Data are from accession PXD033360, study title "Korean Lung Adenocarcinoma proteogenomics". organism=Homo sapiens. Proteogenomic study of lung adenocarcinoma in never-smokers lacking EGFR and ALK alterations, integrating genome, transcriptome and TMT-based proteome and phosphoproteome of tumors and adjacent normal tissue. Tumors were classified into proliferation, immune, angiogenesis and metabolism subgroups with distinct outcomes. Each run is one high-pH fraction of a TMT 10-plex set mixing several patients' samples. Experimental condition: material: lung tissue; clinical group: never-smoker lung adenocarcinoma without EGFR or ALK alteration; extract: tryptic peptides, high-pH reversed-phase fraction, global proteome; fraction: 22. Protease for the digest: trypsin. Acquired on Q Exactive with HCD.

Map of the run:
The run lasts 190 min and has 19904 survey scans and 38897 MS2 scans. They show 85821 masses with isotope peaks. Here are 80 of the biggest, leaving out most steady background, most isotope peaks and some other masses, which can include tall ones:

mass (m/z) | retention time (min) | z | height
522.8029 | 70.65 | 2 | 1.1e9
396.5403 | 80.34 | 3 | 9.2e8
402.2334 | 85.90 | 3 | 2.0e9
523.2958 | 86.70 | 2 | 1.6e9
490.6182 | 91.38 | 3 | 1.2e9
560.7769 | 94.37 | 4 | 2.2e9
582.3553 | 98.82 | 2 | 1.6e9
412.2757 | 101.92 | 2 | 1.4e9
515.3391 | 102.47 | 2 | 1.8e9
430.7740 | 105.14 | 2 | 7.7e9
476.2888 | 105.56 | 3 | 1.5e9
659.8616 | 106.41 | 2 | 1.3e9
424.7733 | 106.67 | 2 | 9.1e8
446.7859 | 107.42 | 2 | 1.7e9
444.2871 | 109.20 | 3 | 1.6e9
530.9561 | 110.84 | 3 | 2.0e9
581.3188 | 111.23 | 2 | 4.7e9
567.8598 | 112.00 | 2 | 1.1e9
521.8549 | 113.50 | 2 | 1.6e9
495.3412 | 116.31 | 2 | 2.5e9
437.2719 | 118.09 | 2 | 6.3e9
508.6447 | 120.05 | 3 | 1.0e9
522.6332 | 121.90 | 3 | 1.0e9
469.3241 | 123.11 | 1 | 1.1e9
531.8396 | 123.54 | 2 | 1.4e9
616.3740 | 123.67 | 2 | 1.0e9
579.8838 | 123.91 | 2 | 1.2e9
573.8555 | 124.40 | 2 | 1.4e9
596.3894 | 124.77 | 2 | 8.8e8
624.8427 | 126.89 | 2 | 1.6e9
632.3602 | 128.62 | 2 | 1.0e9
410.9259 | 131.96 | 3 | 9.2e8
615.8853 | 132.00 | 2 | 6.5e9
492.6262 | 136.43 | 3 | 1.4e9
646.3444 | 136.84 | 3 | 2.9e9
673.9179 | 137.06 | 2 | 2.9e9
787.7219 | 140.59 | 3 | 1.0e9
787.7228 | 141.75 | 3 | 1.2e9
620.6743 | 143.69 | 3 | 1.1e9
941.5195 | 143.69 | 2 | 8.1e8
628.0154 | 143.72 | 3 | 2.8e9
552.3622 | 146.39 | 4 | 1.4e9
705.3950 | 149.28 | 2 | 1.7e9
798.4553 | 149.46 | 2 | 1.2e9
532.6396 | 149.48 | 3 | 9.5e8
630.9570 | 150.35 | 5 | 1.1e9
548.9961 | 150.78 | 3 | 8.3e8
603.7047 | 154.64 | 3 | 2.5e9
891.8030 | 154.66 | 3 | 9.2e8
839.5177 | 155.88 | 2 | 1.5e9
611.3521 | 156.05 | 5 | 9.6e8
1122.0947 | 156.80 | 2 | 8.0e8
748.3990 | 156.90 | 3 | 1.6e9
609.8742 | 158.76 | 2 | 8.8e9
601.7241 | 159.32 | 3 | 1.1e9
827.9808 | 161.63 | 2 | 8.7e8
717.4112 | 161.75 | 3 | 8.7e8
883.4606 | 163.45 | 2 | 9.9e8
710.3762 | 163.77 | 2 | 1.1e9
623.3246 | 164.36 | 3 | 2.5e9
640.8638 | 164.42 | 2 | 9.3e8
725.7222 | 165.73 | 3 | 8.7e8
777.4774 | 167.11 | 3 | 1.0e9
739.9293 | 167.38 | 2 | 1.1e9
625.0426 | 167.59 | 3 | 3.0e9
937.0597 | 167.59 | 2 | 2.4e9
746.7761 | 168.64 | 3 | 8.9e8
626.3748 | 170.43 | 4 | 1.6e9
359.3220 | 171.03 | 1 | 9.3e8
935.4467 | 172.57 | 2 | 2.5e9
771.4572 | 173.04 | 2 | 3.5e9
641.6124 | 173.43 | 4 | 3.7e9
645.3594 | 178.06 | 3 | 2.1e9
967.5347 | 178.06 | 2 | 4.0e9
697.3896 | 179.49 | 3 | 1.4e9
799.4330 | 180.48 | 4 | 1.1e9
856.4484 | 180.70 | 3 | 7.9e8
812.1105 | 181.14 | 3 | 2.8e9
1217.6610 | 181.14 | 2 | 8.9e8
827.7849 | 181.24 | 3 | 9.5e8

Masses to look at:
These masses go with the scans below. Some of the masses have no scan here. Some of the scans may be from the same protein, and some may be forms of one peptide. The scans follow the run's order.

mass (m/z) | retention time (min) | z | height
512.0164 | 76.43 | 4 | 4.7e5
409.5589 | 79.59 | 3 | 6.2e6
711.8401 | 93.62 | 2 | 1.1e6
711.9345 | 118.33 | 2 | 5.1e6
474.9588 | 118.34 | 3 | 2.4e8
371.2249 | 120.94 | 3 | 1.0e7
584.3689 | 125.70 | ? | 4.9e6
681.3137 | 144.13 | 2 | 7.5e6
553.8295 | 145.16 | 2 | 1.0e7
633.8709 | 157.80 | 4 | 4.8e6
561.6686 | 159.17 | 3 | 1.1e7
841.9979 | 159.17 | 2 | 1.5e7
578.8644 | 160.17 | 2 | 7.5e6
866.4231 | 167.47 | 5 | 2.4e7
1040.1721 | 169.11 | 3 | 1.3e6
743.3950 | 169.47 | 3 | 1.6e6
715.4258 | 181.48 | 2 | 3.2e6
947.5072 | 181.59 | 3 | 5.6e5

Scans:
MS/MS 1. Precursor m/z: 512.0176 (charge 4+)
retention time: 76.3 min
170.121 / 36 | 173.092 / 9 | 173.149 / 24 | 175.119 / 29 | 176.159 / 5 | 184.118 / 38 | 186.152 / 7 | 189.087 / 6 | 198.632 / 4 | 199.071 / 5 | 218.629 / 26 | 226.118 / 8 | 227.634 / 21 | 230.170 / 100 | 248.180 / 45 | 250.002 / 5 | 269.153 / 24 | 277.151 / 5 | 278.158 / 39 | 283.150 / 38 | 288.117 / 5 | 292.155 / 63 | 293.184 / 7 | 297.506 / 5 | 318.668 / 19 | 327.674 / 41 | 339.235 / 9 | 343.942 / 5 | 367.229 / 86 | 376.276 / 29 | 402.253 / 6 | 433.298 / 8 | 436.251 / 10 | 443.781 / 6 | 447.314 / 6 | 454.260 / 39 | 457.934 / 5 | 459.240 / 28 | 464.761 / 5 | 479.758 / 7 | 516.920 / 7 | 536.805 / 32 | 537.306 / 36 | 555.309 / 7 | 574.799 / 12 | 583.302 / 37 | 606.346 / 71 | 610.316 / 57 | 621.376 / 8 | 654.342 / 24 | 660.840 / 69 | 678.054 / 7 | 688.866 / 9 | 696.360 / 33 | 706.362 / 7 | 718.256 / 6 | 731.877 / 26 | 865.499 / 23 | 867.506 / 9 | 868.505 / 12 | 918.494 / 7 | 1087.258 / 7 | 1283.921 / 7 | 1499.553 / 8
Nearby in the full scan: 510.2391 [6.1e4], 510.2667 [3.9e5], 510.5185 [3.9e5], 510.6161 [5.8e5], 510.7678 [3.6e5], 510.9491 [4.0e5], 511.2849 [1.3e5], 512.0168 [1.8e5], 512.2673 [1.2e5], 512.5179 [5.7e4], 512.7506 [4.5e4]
Assignment: unknown

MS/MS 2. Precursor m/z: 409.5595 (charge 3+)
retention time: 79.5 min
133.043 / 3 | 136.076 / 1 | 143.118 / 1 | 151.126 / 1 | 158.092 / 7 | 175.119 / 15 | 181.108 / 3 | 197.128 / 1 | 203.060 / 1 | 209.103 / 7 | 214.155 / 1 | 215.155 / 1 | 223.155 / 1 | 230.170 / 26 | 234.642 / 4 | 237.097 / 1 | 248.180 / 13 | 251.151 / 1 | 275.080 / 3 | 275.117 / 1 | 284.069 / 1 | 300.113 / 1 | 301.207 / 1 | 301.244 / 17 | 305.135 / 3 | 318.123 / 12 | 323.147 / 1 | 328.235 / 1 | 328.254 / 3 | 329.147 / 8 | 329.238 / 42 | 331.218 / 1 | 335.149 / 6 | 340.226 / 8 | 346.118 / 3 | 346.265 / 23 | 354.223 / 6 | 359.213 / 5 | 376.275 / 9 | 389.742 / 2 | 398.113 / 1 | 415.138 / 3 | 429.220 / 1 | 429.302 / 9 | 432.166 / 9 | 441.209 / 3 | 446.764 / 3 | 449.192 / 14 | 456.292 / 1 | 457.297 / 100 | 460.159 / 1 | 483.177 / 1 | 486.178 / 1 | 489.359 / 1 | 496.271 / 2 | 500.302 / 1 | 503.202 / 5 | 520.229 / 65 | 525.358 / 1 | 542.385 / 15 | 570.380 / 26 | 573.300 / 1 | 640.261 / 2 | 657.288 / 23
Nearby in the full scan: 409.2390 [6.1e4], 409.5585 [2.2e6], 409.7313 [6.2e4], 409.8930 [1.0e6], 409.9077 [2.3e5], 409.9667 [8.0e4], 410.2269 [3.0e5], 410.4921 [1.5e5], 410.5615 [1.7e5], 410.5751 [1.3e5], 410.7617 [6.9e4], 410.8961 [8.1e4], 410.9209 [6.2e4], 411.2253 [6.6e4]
Assignment: (tmt)-VQIHANC(cam)R (0.99)
Fragment annotation: 175.119 [y1 +R], 335.149 [y2 +C(cam)], 449.192 [y3 +N], 520.229 [y4 +A], 657.288 [y5 +H], 329.147 [y5^2+], 329.238 [b1 +(tmt)-V], 457.297 [b2 +Q], 570.380 [b3 +I], 354.223 [b4^2+ +H], 389.742 [b5^2+ +A], 446.764 [b6^2+ +N], 158.092 [y1-NH3], 318.123 [y2-NH3], 432.166 [y3-NH3], 503.202 [y4-NH3], 640.261 [y5-NH3], 441.209 [y7-NH3^2+], 301.244 [a1], 429.302 [a2], 542.385 [a3], 181.108 [internal HA-CO], 209.103 [internal HA], 223.155 [internal IH-CO], 251.151 [internal IH], 275.080 [internal NC(cam)], 323.147 [internal HAN], 346.118 [internal ANC(cam)], 483.177 [internal HANC(cam)], 133.043 [immonium C(cam)], 230.170 [intact tag]

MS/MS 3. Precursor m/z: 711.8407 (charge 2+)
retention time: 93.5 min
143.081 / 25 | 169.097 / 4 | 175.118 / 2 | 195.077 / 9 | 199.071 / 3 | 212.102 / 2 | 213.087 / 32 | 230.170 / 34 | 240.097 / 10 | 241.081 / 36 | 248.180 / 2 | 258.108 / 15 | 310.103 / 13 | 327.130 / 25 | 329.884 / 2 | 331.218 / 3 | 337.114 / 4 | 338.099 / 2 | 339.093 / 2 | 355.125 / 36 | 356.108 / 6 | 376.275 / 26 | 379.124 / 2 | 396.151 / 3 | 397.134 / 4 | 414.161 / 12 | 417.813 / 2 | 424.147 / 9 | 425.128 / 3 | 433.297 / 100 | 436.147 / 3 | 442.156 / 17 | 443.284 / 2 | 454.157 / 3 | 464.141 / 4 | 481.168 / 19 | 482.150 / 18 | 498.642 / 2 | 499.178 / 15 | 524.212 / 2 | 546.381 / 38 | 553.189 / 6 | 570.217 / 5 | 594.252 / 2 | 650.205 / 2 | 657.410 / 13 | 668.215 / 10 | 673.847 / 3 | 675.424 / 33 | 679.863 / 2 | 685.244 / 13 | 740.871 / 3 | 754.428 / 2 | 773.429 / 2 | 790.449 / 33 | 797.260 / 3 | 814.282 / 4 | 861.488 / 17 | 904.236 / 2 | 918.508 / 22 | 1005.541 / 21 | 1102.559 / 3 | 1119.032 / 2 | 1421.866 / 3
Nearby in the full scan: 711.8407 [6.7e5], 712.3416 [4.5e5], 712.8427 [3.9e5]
Assignment: (ac)-M(ox)NNSGADEIGK(tmt) (0.99)
Fragment annotation: 376.275 [y1 +K(tmt)], 433.297 [y2 +G], 546.381 [y3 +I], 675.424 [y4 +E], 790.449 [y5 +D], 861.488 [y6 +A], 918.508 [y7 +G], 1005.541 [y8 +S], 657.410 [y4-H2O], 773.429 [y5-NH3], 1102.559 [y9-NH3], 240.097 [b2-CH4SO], 230.170 [intact tag]

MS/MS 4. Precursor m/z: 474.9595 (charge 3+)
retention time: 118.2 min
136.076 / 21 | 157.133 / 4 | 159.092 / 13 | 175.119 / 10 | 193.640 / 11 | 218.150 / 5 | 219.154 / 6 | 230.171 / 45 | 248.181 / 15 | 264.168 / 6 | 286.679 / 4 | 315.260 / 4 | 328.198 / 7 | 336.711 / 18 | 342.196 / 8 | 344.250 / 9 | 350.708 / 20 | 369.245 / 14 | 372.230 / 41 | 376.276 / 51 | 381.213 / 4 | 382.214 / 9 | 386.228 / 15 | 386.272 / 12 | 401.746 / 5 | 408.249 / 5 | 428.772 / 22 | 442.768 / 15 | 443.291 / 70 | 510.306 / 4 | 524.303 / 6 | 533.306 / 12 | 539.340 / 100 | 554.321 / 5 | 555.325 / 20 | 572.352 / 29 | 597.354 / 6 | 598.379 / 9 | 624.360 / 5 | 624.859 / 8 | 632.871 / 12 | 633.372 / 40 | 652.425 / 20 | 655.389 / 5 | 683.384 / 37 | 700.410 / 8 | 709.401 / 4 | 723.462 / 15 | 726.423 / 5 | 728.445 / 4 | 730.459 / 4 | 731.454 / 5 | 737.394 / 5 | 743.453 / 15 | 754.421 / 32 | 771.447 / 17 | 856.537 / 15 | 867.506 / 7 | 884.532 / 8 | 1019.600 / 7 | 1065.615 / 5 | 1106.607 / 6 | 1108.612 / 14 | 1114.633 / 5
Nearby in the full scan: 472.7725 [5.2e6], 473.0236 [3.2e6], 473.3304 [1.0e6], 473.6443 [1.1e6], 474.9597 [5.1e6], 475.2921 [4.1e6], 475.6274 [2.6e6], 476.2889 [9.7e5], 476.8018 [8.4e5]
Assignment: (tmt)-RWQAIYK(tmt) (0.99)
Fragment annotation: 376.276 [y1 +K(tmt)], 539.340 [y2 +Y], 652.425 [y3 +I], 723.462 [y4 +A], 386.272 [b1 +(tmt)-R], 193.640 [b1^2+], 572.352 [b2 +W], 286.679 [b2^2+], 700.410 [b3 +Q], 350.708 [b3^2+], 771.447 [b4 +A], 386.228 [b4^2+], 884.532 [b5 +I], 442.768 [b5^2+], 524.303 [b6^2+ +Y], 555.325 [b2-NH3], 683.384 [b3-NH3], 342.196 [b3-NH3^2+], 754.421 [b4-NH3], 867.506 [b5-NH3], 743.453 [a4], 856.537 [a5], 136.076 [immonium Y], 159.092 [immonium W], 230.171 [intact tag]

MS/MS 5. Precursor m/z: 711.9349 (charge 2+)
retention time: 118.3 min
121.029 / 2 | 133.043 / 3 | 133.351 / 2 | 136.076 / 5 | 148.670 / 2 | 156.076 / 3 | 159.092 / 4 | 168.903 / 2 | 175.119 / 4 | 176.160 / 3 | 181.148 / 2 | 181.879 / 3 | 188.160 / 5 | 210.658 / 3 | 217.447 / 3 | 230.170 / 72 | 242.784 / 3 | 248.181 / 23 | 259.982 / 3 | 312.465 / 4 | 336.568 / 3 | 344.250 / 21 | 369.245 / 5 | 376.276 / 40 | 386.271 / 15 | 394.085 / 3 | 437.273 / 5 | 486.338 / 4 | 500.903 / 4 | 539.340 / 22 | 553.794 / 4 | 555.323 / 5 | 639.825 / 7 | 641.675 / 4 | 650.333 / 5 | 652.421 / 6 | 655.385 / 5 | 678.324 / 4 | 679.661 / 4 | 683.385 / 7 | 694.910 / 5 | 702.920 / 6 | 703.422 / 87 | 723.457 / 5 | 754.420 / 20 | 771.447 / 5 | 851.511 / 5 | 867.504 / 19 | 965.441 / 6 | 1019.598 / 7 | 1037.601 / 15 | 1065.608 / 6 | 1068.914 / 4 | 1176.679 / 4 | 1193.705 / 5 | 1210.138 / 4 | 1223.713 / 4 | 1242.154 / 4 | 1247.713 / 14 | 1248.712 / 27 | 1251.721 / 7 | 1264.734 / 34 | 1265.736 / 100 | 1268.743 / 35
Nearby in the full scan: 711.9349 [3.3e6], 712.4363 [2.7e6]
Same neutral mass as scan 4, at another charge and at about the same time. The peaks in common include that scan's b1, b4, y1, y2, y3 and y4.
Assignment: (tmt)-RWQAIYK(tmt) (0.99)
Fragment annotation: 376.276 [y1 +K(tmt)], 539.340 [y2 +Y], 652.421 [y3 +I], 723.457 [y4 +A], 851.511 [y5 +Q], 1037.601 [y6 +W], 386.271 [b1 +(tmt)-R], 771.447 [b4 +WQA], 555.323 [b2-NH3], 683.385 [b3-NH3], 754.420 [b4-NH3], 867.504 [b5-NH3], 702.920 [prec-H2O^2+], 703.422 [prec-NH3^2+], 136.076 [immonium Y], 159.092 [immonium W], 230.170 [intact tag]

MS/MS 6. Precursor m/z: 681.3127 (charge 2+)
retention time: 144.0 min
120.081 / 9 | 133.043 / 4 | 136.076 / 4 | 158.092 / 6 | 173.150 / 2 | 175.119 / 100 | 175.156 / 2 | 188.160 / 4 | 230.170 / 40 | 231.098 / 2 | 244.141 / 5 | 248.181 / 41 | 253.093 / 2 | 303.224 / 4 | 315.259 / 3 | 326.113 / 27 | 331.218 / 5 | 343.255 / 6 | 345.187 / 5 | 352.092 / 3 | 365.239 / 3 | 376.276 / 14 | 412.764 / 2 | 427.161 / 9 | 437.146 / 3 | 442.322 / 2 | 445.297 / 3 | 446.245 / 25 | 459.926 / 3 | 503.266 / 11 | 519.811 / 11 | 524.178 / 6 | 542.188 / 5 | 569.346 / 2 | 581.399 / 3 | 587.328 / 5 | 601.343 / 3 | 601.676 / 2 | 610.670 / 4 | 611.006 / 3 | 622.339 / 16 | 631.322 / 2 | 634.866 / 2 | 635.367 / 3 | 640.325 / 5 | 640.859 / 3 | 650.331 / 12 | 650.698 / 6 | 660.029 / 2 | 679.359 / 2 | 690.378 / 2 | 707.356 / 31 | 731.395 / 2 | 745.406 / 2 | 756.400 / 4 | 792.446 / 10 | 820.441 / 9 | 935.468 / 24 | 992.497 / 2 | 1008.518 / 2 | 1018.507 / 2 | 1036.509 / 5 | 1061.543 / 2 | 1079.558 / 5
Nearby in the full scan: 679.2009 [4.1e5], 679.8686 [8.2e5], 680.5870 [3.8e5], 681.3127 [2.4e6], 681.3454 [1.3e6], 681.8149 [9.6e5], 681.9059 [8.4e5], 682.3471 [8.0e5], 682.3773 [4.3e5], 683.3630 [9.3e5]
Assignment: (tmt)-TDGFGIDTC(triox)R (0.90)
Fragment annotation: 175.119 [y1 +R], 326.113 [y2 +C(triox)], 427.161 [y3 +T], 542.188 [y4 +D], 331.218 [b1 +(tmt)-T], 446.245 [b2 +D], 503.266 [b3 +G], 650.331 [b4 +F], 707.356 [b5 +G], 820.441 [b6 +I], 935.468 [b7 +D], 1036.509 [b8 +T], 158.092 [y1-NH3], 524.178 [y4-H2O], 1018.507 [b8-H2O], 303.224 [a1], 622.339 [a4], 679.359 [a5], 792.446 [a6], 1008.518 [a8], 120.081 [immonium F], 230.170 [intact tag]

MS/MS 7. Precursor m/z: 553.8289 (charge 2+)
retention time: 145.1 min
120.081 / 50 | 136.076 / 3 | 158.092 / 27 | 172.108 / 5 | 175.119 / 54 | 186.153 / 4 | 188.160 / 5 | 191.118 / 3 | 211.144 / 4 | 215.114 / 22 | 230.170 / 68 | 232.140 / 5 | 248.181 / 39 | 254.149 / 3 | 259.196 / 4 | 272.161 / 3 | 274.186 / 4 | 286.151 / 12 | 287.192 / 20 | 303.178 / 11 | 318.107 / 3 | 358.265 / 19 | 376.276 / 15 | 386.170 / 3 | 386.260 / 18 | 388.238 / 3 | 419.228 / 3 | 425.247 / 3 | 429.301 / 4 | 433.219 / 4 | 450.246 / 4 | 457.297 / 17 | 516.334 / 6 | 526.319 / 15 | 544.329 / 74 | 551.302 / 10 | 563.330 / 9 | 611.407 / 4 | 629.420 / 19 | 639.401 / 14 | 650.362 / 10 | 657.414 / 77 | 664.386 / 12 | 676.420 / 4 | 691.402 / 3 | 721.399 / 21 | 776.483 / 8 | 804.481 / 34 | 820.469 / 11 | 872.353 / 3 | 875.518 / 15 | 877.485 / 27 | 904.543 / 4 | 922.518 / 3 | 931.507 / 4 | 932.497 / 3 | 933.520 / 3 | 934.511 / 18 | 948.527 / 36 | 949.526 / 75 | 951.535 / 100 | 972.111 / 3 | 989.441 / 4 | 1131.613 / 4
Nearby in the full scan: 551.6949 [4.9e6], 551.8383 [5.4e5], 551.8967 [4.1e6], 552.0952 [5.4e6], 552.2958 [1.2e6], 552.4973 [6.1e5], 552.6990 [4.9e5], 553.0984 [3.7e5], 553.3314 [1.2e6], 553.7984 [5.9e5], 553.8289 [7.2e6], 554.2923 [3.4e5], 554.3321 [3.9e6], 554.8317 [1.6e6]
Assignment: (tmt)-GVASLFAGR (0.99)
Fragment annotation: 175.119 [y1 +R], 232.140 [y2 +G], 303.178 [y3 +A], 450.246 [y4 +F], 563.330 [y5 +L], 650.362 [y6 +S], 721.399 [y7 +A], 820.469 [y8 +V], 287.192 [b1 +(tmt)-G], 386.260 [b2 +V], 457.297 [b3 +A], 544.329 [b4 +S], 657.414 [b5 +L], 804.481 [b6 +F], 875.518 [b7 +A], 158.092 [y1-NH3], 215.114 [y2-NH3], 286.151 [y3-NH3], 433.219 [y4-NH3], 526.319 [b4-H2O], 639.401 [b5-H2O], 259.196 [a1], 358.265 [a2], 429.301 [a3], 516.334 [a4], 629.420 [a5], 776.483 [a6], 254.149 [internal ASL-H2O], 272.161 [internal ASL], 419.228 [internal ASLF], 120.081 [immonium F], 230.170 [intact tag]

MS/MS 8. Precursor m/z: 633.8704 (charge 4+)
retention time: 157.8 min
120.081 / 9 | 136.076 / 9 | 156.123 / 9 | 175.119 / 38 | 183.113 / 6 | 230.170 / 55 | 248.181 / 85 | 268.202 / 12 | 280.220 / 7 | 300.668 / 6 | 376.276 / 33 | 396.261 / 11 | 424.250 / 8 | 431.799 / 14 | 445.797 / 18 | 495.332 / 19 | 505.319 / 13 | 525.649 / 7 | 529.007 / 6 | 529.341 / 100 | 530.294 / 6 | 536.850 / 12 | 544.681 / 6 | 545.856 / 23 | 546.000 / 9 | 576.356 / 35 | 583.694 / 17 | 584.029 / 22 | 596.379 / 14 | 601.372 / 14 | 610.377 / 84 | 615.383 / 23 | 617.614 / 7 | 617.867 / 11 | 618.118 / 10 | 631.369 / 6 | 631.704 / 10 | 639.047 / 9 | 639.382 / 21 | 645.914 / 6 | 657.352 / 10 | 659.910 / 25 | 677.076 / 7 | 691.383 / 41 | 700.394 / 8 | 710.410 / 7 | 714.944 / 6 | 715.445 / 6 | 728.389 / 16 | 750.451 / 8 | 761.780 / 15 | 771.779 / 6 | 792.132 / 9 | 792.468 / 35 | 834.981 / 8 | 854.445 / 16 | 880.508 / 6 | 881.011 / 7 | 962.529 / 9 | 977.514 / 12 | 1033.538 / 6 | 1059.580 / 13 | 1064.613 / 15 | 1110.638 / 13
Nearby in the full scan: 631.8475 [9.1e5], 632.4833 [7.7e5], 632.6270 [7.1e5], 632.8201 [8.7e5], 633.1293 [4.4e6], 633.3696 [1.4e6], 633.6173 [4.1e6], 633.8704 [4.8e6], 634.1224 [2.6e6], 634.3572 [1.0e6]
Assignment: (tmt)-K(tmt)FGVVTEVVM(ox)IYDAEK(tmt) selected as M+1 (0.90)
Fragment annotation: 376.276 [y1 +K(tmt)], 505.319 [y2 +E], 576.356 [y3 +A], 691.383 [y4 +D], 854.445 [y5 +Y], 396.261 [b3^2+ +(tmt)-K(tmt)FG], 445.797 [b4^2+ +V], 495.332 [b5^2+ +V], 545.856 [b6^2+ +T], 610.377 [b7^2+ +E], 659.910 [b8^2+ +V], 536.850 [b6-H2O^2+], 601.372 [b7-H2O^2+], 617.614 [prec-CH4SO^4+], 120.081 [immonium F], 136.076 [immonium Y], 230.170 [intact tag], 617.867 [prec-CH4SO^4+ iso1], 618.118 [prec-CH4SO^4+ iso2]

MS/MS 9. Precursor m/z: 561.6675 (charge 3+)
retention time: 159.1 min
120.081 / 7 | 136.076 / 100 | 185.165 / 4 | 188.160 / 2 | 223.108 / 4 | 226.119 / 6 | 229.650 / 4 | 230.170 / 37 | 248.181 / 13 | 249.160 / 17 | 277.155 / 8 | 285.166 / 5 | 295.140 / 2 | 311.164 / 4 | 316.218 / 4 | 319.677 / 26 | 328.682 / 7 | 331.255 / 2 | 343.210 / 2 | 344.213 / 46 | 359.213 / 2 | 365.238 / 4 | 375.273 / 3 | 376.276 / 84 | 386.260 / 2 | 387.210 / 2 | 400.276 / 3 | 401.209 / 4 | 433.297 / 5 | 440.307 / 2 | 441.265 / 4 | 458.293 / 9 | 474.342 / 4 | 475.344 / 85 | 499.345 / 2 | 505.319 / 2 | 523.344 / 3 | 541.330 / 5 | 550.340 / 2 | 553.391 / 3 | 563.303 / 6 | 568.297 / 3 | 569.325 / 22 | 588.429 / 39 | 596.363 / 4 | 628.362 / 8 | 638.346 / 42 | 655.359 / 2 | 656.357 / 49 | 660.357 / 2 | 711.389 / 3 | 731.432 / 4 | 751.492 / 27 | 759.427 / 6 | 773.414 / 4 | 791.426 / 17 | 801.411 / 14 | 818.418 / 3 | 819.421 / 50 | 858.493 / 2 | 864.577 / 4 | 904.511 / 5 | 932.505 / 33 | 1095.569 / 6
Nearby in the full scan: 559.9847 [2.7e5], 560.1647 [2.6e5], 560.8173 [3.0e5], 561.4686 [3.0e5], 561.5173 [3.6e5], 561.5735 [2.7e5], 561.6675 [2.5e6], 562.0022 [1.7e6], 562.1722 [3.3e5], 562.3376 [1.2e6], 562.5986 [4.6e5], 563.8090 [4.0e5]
Assignment: (tmt)-NPQSYLYLVK(tmt) (0.99)
Fragment annotation: 376.276 [y1 +K(tmt)], 475.344 [y2 +V], 588.429 [y3 +L], 751.492 [y4 +Y], 864.577 [y5 +L], 344.213 [b1 +(tmt)-N], 441.265 [b2 +P], 569.325 [b3 +Q], 656.357 [b4 +S], 819.421 [b5 +Y], 932.505 [b6 +L], 1095.569 [b7 +Y], 638.346 [b4-H2O], 801.411 [b5-H2O], 316.218 [a1], 541.330 [a3], 628.362 [a4], 791.426 [a5], 904.511 [a6], 226.119 [internal PQ], 249.160 [internal YL-CO], 277.155 [internal YL], 136.076 [immonium Y], 230.170 [intact tag]

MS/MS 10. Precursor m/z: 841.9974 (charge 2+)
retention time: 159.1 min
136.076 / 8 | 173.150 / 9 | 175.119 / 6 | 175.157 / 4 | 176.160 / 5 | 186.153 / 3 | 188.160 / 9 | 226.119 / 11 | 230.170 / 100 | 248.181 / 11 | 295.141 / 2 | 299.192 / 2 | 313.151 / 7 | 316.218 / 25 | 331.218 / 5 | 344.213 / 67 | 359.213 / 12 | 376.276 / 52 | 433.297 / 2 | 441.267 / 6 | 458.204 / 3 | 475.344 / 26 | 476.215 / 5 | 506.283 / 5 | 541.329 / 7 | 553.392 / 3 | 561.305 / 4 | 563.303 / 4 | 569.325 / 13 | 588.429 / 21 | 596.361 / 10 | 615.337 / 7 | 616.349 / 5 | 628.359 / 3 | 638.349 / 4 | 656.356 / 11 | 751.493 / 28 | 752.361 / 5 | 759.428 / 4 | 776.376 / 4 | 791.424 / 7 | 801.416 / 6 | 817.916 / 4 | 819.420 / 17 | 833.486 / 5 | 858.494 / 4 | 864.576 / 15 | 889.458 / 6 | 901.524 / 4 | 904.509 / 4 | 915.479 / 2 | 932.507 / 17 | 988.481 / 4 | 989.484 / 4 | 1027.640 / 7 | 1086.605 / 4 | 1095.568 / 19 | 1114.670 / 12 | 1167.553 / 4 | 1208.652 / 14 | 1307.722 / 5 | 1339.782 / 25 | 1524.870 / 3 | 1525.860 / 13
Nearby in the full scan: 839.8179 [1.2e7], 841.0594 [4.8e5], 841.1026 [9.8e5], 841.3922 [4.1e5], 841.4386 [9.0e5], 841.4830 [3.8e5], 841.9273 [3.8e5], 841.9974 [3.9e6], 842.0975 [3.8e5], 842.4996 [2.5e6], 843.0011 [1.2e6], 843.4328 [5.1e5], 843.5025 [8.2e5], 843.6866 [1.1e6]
Same neutral mass as scan 9, in a different charge state and at about the same time. Recurring here: that scan's b5, b6, b7, y1, y2, y3, y4 and y5.
Assignment: (tmt)-NPQSYLYLVK(tmt) (0.99)
Fragment annotation: 376.276 [y1 +K(tmt)], 475.344 [y2 +V], 588.429 [y3 +L], 751.493 [y4 +Y], 864.576 [y5 +L], 1027.640 [y6 +Y], 1114.670 [y7 +S], 1339.782 [y9 +PQ], 344.213 [b1 +(tmt)-N], 441.267 [b2 +P], 569.325 [b3 +Q], 656.356 [b4 +S], 819.420 [b5 +Y], 932.507 [b6 +L], 1095.568 [b7 +Y], 1208.652 [b8 +L], 1307.722 [b9 +V], 638.349 [b4-H2O], 801.416 [b5-H2O], 915.479 [b6-NH3], 316.218 [a1], 541.329 [a3], 628.359 [a4], 791.424 [a5], 904.509 [a6], 833.486 [prec-NH3^2+], 226.119 [internal PQ], 295.141 [internal PQS-H2O], 313.151 [internal PQS], 476.215 [internal PQSY], 752.361 [internal PQSYLY], 136.076 [immonium Y], 230.170 [intact tag]

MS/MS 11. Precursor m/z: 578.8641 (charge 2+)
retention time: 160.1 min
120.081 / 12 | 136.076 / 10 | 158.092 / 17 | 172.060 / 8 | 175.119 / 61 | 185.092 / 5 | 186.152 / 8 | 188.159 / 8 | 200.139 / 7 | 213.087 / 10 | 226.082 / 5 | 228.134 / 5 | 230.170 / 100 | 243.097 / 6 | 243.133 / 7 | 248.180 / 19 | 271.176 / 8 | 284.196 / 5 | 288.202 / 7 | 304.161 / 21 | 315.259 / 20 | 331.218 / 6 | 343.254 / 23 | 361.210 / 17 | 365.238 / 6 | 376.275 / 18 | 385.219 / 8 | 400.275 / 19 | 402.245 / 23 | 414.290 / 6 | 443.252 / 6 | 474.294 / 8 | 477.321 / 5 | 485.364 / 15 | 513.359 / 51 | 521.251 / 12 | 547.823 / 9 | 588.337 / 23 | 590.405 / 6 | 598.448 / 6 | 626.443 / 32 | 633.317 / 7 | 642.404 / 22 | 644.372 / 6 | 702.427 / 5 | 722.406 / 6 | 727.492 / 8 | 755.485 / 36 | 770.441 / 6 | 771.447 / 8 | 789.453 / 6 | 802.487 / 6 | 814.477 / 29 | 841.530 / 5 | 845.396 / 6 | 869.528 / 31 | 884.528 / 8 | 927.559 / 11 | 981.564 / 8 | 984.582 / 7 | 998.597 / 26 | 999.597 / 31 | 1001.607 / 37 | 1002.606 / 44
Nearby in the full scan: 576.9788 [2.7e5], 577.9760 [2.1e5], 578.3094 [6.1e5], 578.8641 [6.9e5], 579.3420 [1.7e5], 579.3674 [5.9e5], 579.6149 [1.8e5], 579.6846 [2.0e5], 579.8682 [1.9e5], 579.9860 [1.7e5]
Assignment: (tmt)-LGLLENLR (0.99)
Fragment annotation: 175.119 [y1 +R], 288.202 [y2 +L], 402.245 [y3 +N], 644.372 [y5 +LE], 814.477 [y7 +GL], 343.254 [b1 +(tmt)-L], 400.275 [b2 +G], 513.359 [b3 +L], 626.443 [b4 +L], 755.485 [b5 +E], 869.528 [b6 +N], 158.092 [y1-NH3], 271.176 [y2-NH3], 385.219 [y3-NH3], 315.259 [a1], 485.364 [a3], 598.448 [a4], 727.492 [a5], 841.530 [a6], 284.196 [internal GLL], 230.170 [intact tag]

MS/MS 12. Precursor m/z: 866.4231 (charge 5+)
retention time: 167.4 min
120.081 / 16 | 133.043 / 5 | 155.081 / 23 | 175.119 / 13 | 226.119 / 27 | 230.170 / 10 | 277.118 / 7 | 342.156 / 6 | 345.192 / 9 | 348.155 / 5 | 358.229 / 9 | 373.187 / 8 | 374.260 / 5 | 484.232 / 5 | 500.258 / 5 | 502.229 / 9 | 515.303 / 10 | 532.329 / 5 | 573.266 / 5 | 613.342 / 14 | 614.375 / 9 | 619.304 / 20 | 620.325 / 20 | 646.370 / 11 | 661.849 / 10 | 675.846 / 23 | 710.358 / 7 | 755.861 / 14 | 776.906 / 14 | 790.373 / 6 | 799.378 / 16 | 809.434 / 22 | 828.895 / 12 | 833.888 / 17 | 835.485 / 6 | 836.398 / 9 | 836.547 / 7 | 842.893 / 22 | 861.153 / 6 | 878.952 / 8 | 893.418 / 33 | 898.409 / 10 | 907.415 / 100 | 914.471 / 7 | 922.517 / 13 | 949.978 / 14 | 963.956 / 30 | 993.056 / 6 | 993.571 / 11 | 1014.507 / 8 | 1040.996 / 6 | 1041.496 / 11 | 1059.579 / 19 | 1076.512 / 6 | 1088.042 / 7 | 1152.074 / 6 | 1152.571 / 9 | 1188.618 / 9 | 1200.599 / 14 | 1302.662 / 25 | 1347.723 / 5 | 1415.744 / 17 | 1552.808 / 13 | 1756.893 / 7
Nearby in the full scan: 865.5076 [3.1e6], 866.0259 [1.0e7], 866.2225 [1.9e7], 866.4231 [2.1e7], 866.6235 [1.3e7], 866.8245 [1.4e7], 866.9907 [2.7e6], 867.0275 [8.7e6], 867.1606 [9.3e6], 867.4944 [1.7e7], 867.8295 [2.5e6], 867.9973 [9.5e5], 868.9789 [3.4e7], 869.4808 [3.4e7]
Assignment: (tmt)-QFDTDRSGTIC(cam)SSELPGAFEAAGFHLNEHLYNMIIR selected as M+2 (0.99)
Fragment annotation: 175.119 [y1 +R], 532.329 [y4 +MII], 646.370 [y5 +N], 809.434 [y6 +Y], 922.517 [y7 +L], 1059.579 [y8 +H], 1188.618 [y9 +E], 1302.662 [y10 +N], 1415.744 [y11 +L], 1552.808 [y12 +H], 776.906 [y12^2+], 1756.893 [y14 +GF], 878.952 [y14^2+], 914.471 [y15^2+ +A], 1014.507 [y17^2+ +EA], 1088.042 [y18^2+ +F], 1152.074 [y20^2+ +GA], 1200.599 [y21^2+ +P], 358.229 [b1 +(tmt)-Q], 620.325 [b3 +FD], 836.398 [b5 +TD], 619.304 [b9^2+], 675.846 [b10^2+ +I], 755.861 [b11^2+ +C(cam)], 799.378 [b12^2+ +S], 842.893 [b13^2+ +S], 907.415 [b14^2+ +E], 963.956 [b15^2+ +L], 1040.996 [b17^2+ +PG], 1076.512 [b18^2+ +A], 515.303 [y4-NH3], 790.373 [b12-H2O^2+], 833.888 [b13-H2O^2+], 898.409 [b14-H2O^2+], 155.081 [internal PG], 226.119 [internal PGA], 277.118 [internal FE], 342.156 [internal GFH], 348.155 [internal AFE], 373.187 [internal PGAF], 502.229 [internal PGAFE], 573.266 [internal PGAFEA], 120.081 [immonium F], 133.043 [immonium C(cam)], 230.170 [intact tag], 1041.496 [b17^2+ iso1], 1152.571 [y20^2+ iso1]

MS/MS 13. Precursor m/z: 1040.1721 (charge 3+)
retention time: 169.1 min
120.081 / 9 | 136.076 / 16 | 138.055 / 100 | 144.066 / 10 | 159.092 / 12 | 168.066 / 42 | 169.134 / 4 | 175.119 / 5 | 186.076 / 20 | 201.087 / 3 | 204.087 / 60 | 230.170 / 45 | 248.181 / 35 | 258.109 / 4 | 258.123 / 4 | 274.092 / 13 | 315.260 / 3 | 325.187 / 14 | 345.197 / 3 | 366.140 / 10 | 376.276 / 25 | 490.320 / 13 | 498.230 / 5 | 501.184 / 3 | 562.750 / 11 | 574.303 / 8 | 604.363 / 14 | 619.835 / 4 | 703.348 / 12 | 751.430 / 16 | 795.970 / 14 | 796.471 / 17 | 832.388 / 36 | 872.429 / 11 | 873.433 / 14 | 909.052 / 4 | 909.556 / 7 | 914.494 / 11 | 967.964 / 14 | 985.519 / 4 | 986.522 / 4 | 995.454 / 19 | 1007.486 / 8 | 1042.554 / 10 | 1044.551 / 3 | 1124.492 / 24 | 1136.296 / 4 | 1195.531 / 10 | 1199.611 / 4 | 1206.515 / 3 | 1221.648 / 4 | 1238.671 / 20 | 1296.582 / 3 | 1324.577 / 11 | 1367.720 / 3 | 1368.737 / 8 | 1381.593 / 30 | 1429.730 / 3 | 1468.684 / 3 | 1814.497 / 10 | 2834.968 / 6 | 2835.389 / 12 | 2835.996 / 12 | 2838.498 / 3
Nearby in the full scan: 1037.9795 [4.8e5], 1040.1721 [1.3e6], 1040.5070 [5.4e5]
Assignment: (tmt)-SEQEEYEAEGIAWEPVQYFNNK(tmt) (0.99)
Fragment annotation: 376.276 [y1 +K(tmt)], 490.320 [y2 +N], 604.363 [y3 +N], 751.430 [y4 +F], 914.494 [y5 +Y], 1042.554 [y6 +Q], 1238.671 [y8 +PV], 619.835 [y8^2+], 1367.720 [y9 +E], 574.303 [b3 +(tmt)-SEQ], 703.348 [b4 +E], 832.388 [b5 +E], 995.454 [b6 +Y], 1124.492 [b7 +E], 1195.531 [b8 +A], 1324.577 [b9 +E], 1381.593 [b10 +G], 1221.648 [y8-NH3], 1296.582 [a9], 258.109 [internal AEG], 325.187 [internal PVQ], 120.081 [immonium F], 136.076 [immonium Y], 159.092 [immonium W], 230.170 [intact tag]

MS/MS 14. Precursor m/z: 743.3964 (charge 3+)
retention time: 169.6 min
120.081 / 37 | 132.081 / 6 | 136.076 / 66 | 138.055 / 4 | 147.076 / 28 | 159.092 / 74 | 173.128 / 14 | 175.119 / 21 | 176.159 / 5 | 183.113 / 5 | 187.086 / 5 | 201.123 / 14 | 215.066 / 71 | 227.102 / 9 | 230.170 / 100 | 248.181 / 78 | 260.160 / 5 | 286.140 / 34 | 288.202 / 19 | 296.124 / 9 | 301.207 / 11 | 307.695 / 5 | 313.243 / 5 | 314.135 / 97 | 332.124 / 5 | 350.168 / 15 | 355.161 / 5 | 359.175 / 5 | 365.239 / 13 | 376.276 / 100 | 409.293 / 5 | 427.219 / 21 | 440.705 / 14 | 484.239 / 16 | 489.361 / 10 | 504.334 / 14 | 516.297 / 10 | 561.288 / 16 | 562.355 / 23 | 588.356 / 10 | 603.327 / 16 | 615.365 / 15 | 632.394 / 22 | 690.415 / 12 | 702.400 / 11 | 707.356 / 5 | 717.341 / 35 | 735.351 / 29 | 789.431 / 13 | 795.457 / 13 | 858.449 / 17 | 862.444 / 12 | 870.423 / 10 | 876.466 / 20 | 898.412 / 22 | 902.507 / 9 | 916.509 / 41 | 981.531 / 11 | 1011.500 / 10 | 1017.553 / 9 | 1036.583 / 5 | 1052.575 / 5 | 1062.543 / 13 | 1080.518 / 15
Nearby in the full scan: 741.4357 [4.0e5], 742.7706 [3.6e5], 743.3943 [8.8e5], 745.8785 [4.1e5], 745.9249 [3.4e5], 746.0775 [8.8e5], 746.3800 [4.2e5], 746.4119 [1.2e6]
Assignment: unidentified

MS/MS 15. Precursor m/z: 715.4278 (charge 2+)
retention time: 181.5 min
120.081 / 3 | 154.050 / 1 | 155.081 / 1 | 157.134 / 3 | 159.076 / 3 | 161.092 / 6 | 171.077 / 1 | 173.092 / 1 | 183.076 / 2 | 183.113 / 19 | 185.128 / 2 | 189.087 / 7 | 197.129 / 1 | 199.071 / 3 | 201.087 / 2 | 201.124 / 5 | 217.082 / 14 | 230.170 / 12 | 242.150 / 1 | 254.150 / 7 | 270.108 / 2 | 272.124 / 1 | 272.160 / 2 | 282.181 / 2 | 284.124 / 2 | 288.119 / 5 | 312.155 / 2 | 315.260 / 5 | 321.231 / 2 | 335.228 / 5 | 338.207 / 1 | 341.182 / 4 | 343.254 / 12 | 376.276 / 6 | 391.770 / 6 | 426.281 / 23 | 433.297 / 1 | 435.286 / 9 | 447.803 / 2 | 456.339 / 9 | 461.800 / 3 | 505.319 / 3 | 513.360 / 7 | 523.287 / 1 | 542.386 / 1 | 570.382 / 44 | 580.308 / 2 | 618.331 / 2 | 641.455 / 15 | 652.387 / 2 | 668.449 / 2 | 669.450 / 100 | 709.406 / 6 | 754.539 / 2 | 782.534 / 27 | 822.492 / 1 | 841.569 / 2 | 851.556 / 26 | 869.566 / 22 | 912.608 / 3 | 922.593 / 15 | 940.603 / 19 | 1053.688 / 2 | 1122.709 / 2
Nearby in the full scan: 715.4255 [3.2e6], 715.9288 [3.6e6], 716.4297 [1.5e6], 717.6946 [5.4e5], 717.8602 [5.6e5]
Assignment: (tmt)-ILGGVISAISEAA (0.99)
Fragment annotation: 161.092 [y2 +AA], 343.254 [b1 +(tmt)-I], 456.339 [b2 +L], 513.360 [b3 +G], 570.382 [b4 +G], 669.450 [b5 +V], 782.534 [b6 +I], 869.566 [b7 +S], 940.603 [b8 +A], 1053.688 [b9 +I], 272.124 [y3-H2O], 851.556 [b7-H2O], 922.593 [b8-H2O], 1122.709 [b10-H2O], 315.260 [a1], 542.386 [a4], 641.455 [a5], 754.539 [a6], 841.569 [a7], 912.608 [a8], 157.134 [internal AI-CO], 159.076 [internal SA], 173.092 [internal EA-CO], 183.076 [internal EA-H2O], 183.113 [internal IS-H2O], 185.128 [internal AI], 189.087 [internal SE-CO], 199.071 [internal SE-H2O], 201.087 [internal EA], 201.124 [internal IS], 217.082 [internal SE], 254.150 [internal ISA-H2O], 270.108 [internal SEA-H2O], 272.160 [internal ISA], 288.119 [internal SEA], 230.170 [intact tag]

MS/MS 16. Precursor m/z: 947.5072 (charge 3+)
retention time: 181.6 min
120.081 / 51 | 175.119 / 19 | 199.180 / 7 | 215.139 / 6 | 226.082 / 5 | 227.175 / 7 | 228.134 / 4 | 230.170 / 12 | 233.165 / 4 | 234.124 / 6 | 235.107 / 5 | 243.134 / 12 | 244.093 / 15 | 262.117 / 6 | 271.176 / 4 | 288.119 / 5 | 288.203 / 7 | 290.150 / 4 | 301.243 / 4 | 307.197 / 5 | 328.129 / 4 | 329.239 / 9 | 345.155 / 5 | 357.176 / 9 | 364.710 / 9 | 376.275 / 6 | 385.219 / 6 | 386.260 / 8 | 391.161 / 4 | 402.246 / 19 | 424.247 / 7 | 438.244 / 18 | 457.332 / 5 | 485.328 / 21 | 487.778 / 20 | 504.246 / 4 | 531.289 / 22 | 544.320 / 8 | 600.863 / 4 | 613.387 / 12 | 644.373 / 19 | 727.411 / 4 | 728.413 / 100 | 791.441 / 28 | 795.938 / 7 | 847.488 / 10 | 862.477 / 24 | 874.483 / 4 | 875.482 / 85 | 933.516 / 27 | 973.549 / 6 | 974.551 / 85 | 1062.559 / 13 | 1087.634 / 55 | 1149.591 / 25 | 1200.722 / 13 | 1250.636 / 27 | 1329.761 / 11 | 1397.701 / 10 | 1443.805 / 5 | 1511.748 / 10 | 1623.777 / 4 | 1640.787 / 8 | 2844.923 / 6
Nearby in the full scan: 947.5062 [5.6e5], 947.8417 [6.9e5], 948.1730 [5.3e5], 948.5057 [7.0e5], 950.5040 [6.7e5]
Assignment: (tmt)-VGVQDFVLLENFTSEAAFIENLR (0.99)
Fragment annotation: 175.119 [y1 +R], 288.203 [y2 +L], 402.246 [y3 +N], 531.289 [y4 +E], 644.373 [y5 +I], 791.441 [y6 +F], 862.477 [y7 +A], 933.516 [y8 +A], 1062.559 [y9 +E], 1149.591 [y10 +S], 1250.636 [y11 +T], 1397.701 [y12 +F], 1511.748 [y13 +N], 1640.787 [y14 +E], 329.239 [b1 +(tmt)-V], 386.260 [b2 +G], 485.328 [b3 +V], 613.387 [b4 +Q], 728.413 [b5 +D], 875.482 [b6 +F], 974.551 [b7 +V], 1087.634 [b8 +L], 1200.722 [b9 +L], 1329.761 [b10 +E], 1443.805 [b11 +N], 271.176 [y2-NH3], 385.219 [y3-NH3], 1623.777 [y14-NH3], 301.243 [a1], 457.332 [a3], 847.488 [a6], 199.180 [internal LL-CO], 215.139 [internal LE-CO], 227.175 [internal LL], 228.134 [internal VQ], 234.124 [internal NF-CO], 243.134 [internal LE], 244.093 [internal QD], 262.117 [internal NF], 288.119 [internal SEA], 290.150 [internal AAF], 357.176 [internal LEN], 391.161 [internal QDF], 504.246 [internal LENF], 120.081 [immonium F], 230.170 [intact tag]

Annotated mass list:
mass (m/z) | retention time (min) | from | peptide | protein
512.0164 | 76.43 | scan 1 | no label | -
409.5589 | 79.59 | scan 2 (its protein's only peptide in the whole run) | (tmt)-VQIHANC(cam)R | CFAP20 (rests on one peptide)
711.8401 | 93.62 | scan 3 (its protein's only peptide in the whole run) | (ac)-M(ox)NNSGADEIGK(tmt) | DAZAP1 (rests on one peptide)
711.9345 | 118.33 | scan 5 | (tmt)-RWQAIYK(tmt) | CAPNS1
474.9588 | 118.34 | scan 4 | (tmt)-RWQAIYK(tmt) | CAPNS1
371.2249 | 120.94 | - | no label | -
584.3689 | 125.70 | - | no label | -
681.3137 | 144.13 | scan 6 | (tmt)-TDGFGIDTC(triox)R | CAPNS1
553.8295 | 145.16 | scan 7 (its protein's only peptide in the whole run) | (tmt)-GVASLFAGR | CRTAC1 (rests on one peptide)
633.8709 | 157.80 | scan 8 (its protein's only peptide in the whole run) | (tmt)-K(tmt)FGVVTEVVM(ox)IYDAEK(tmt) selected as M+1 | DAZAP1 (rests on one peptide)
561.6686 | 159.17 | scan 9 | (tmt)-NPQSYLYLVK(tmt) | MYO1C
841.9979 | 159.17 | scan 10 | (tmt)-NPQSYLYLVK(tmt) | MYO1C
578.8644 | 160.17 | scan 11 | (tmt)-LGLLENLR | MYO1C
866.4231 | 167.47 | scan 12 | (tmt)-QFDTDRSGTIC(cam)SSELPGAFEAAGFHLNEHLYNMIIR selected as M+2 | CAPNS1
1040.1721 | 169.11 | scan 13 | (tmt)-SEQEEYEAEGIAWEPVQYFNNK(tmt) | MYO1C
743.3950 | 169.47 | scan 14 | no label | -
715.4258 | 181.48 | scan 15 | (tmt)-ILGGVISAISEAA | CAPNS1
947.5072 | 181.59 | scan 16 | (tmt)-VGVQDFVLLENFTSEAAFIENLR | MYO1C

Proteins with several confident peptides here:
- Scans 3 and 8: 2 peptides of DAZ-associated protein 1 (DAZAP1, Q96EP5). These scans cover residues 1-11 and 135-150 of its 407 residues.
- Scans 4, 5, 6, 12 and 15: 4 peptides of Calpain small subunit 1 (CAPNS1, P04632). These scans cover residues 61-73, 136-145 and 173-215 of its 268 residues.
- Scans 9, 10, 11, 13 and 16: 4 peptides of Unconventional myosin-Ic (MYO1C, O00159). These scans cover residues 46-68, 260-269, 456-477 and 649-656 of its 1063 residues.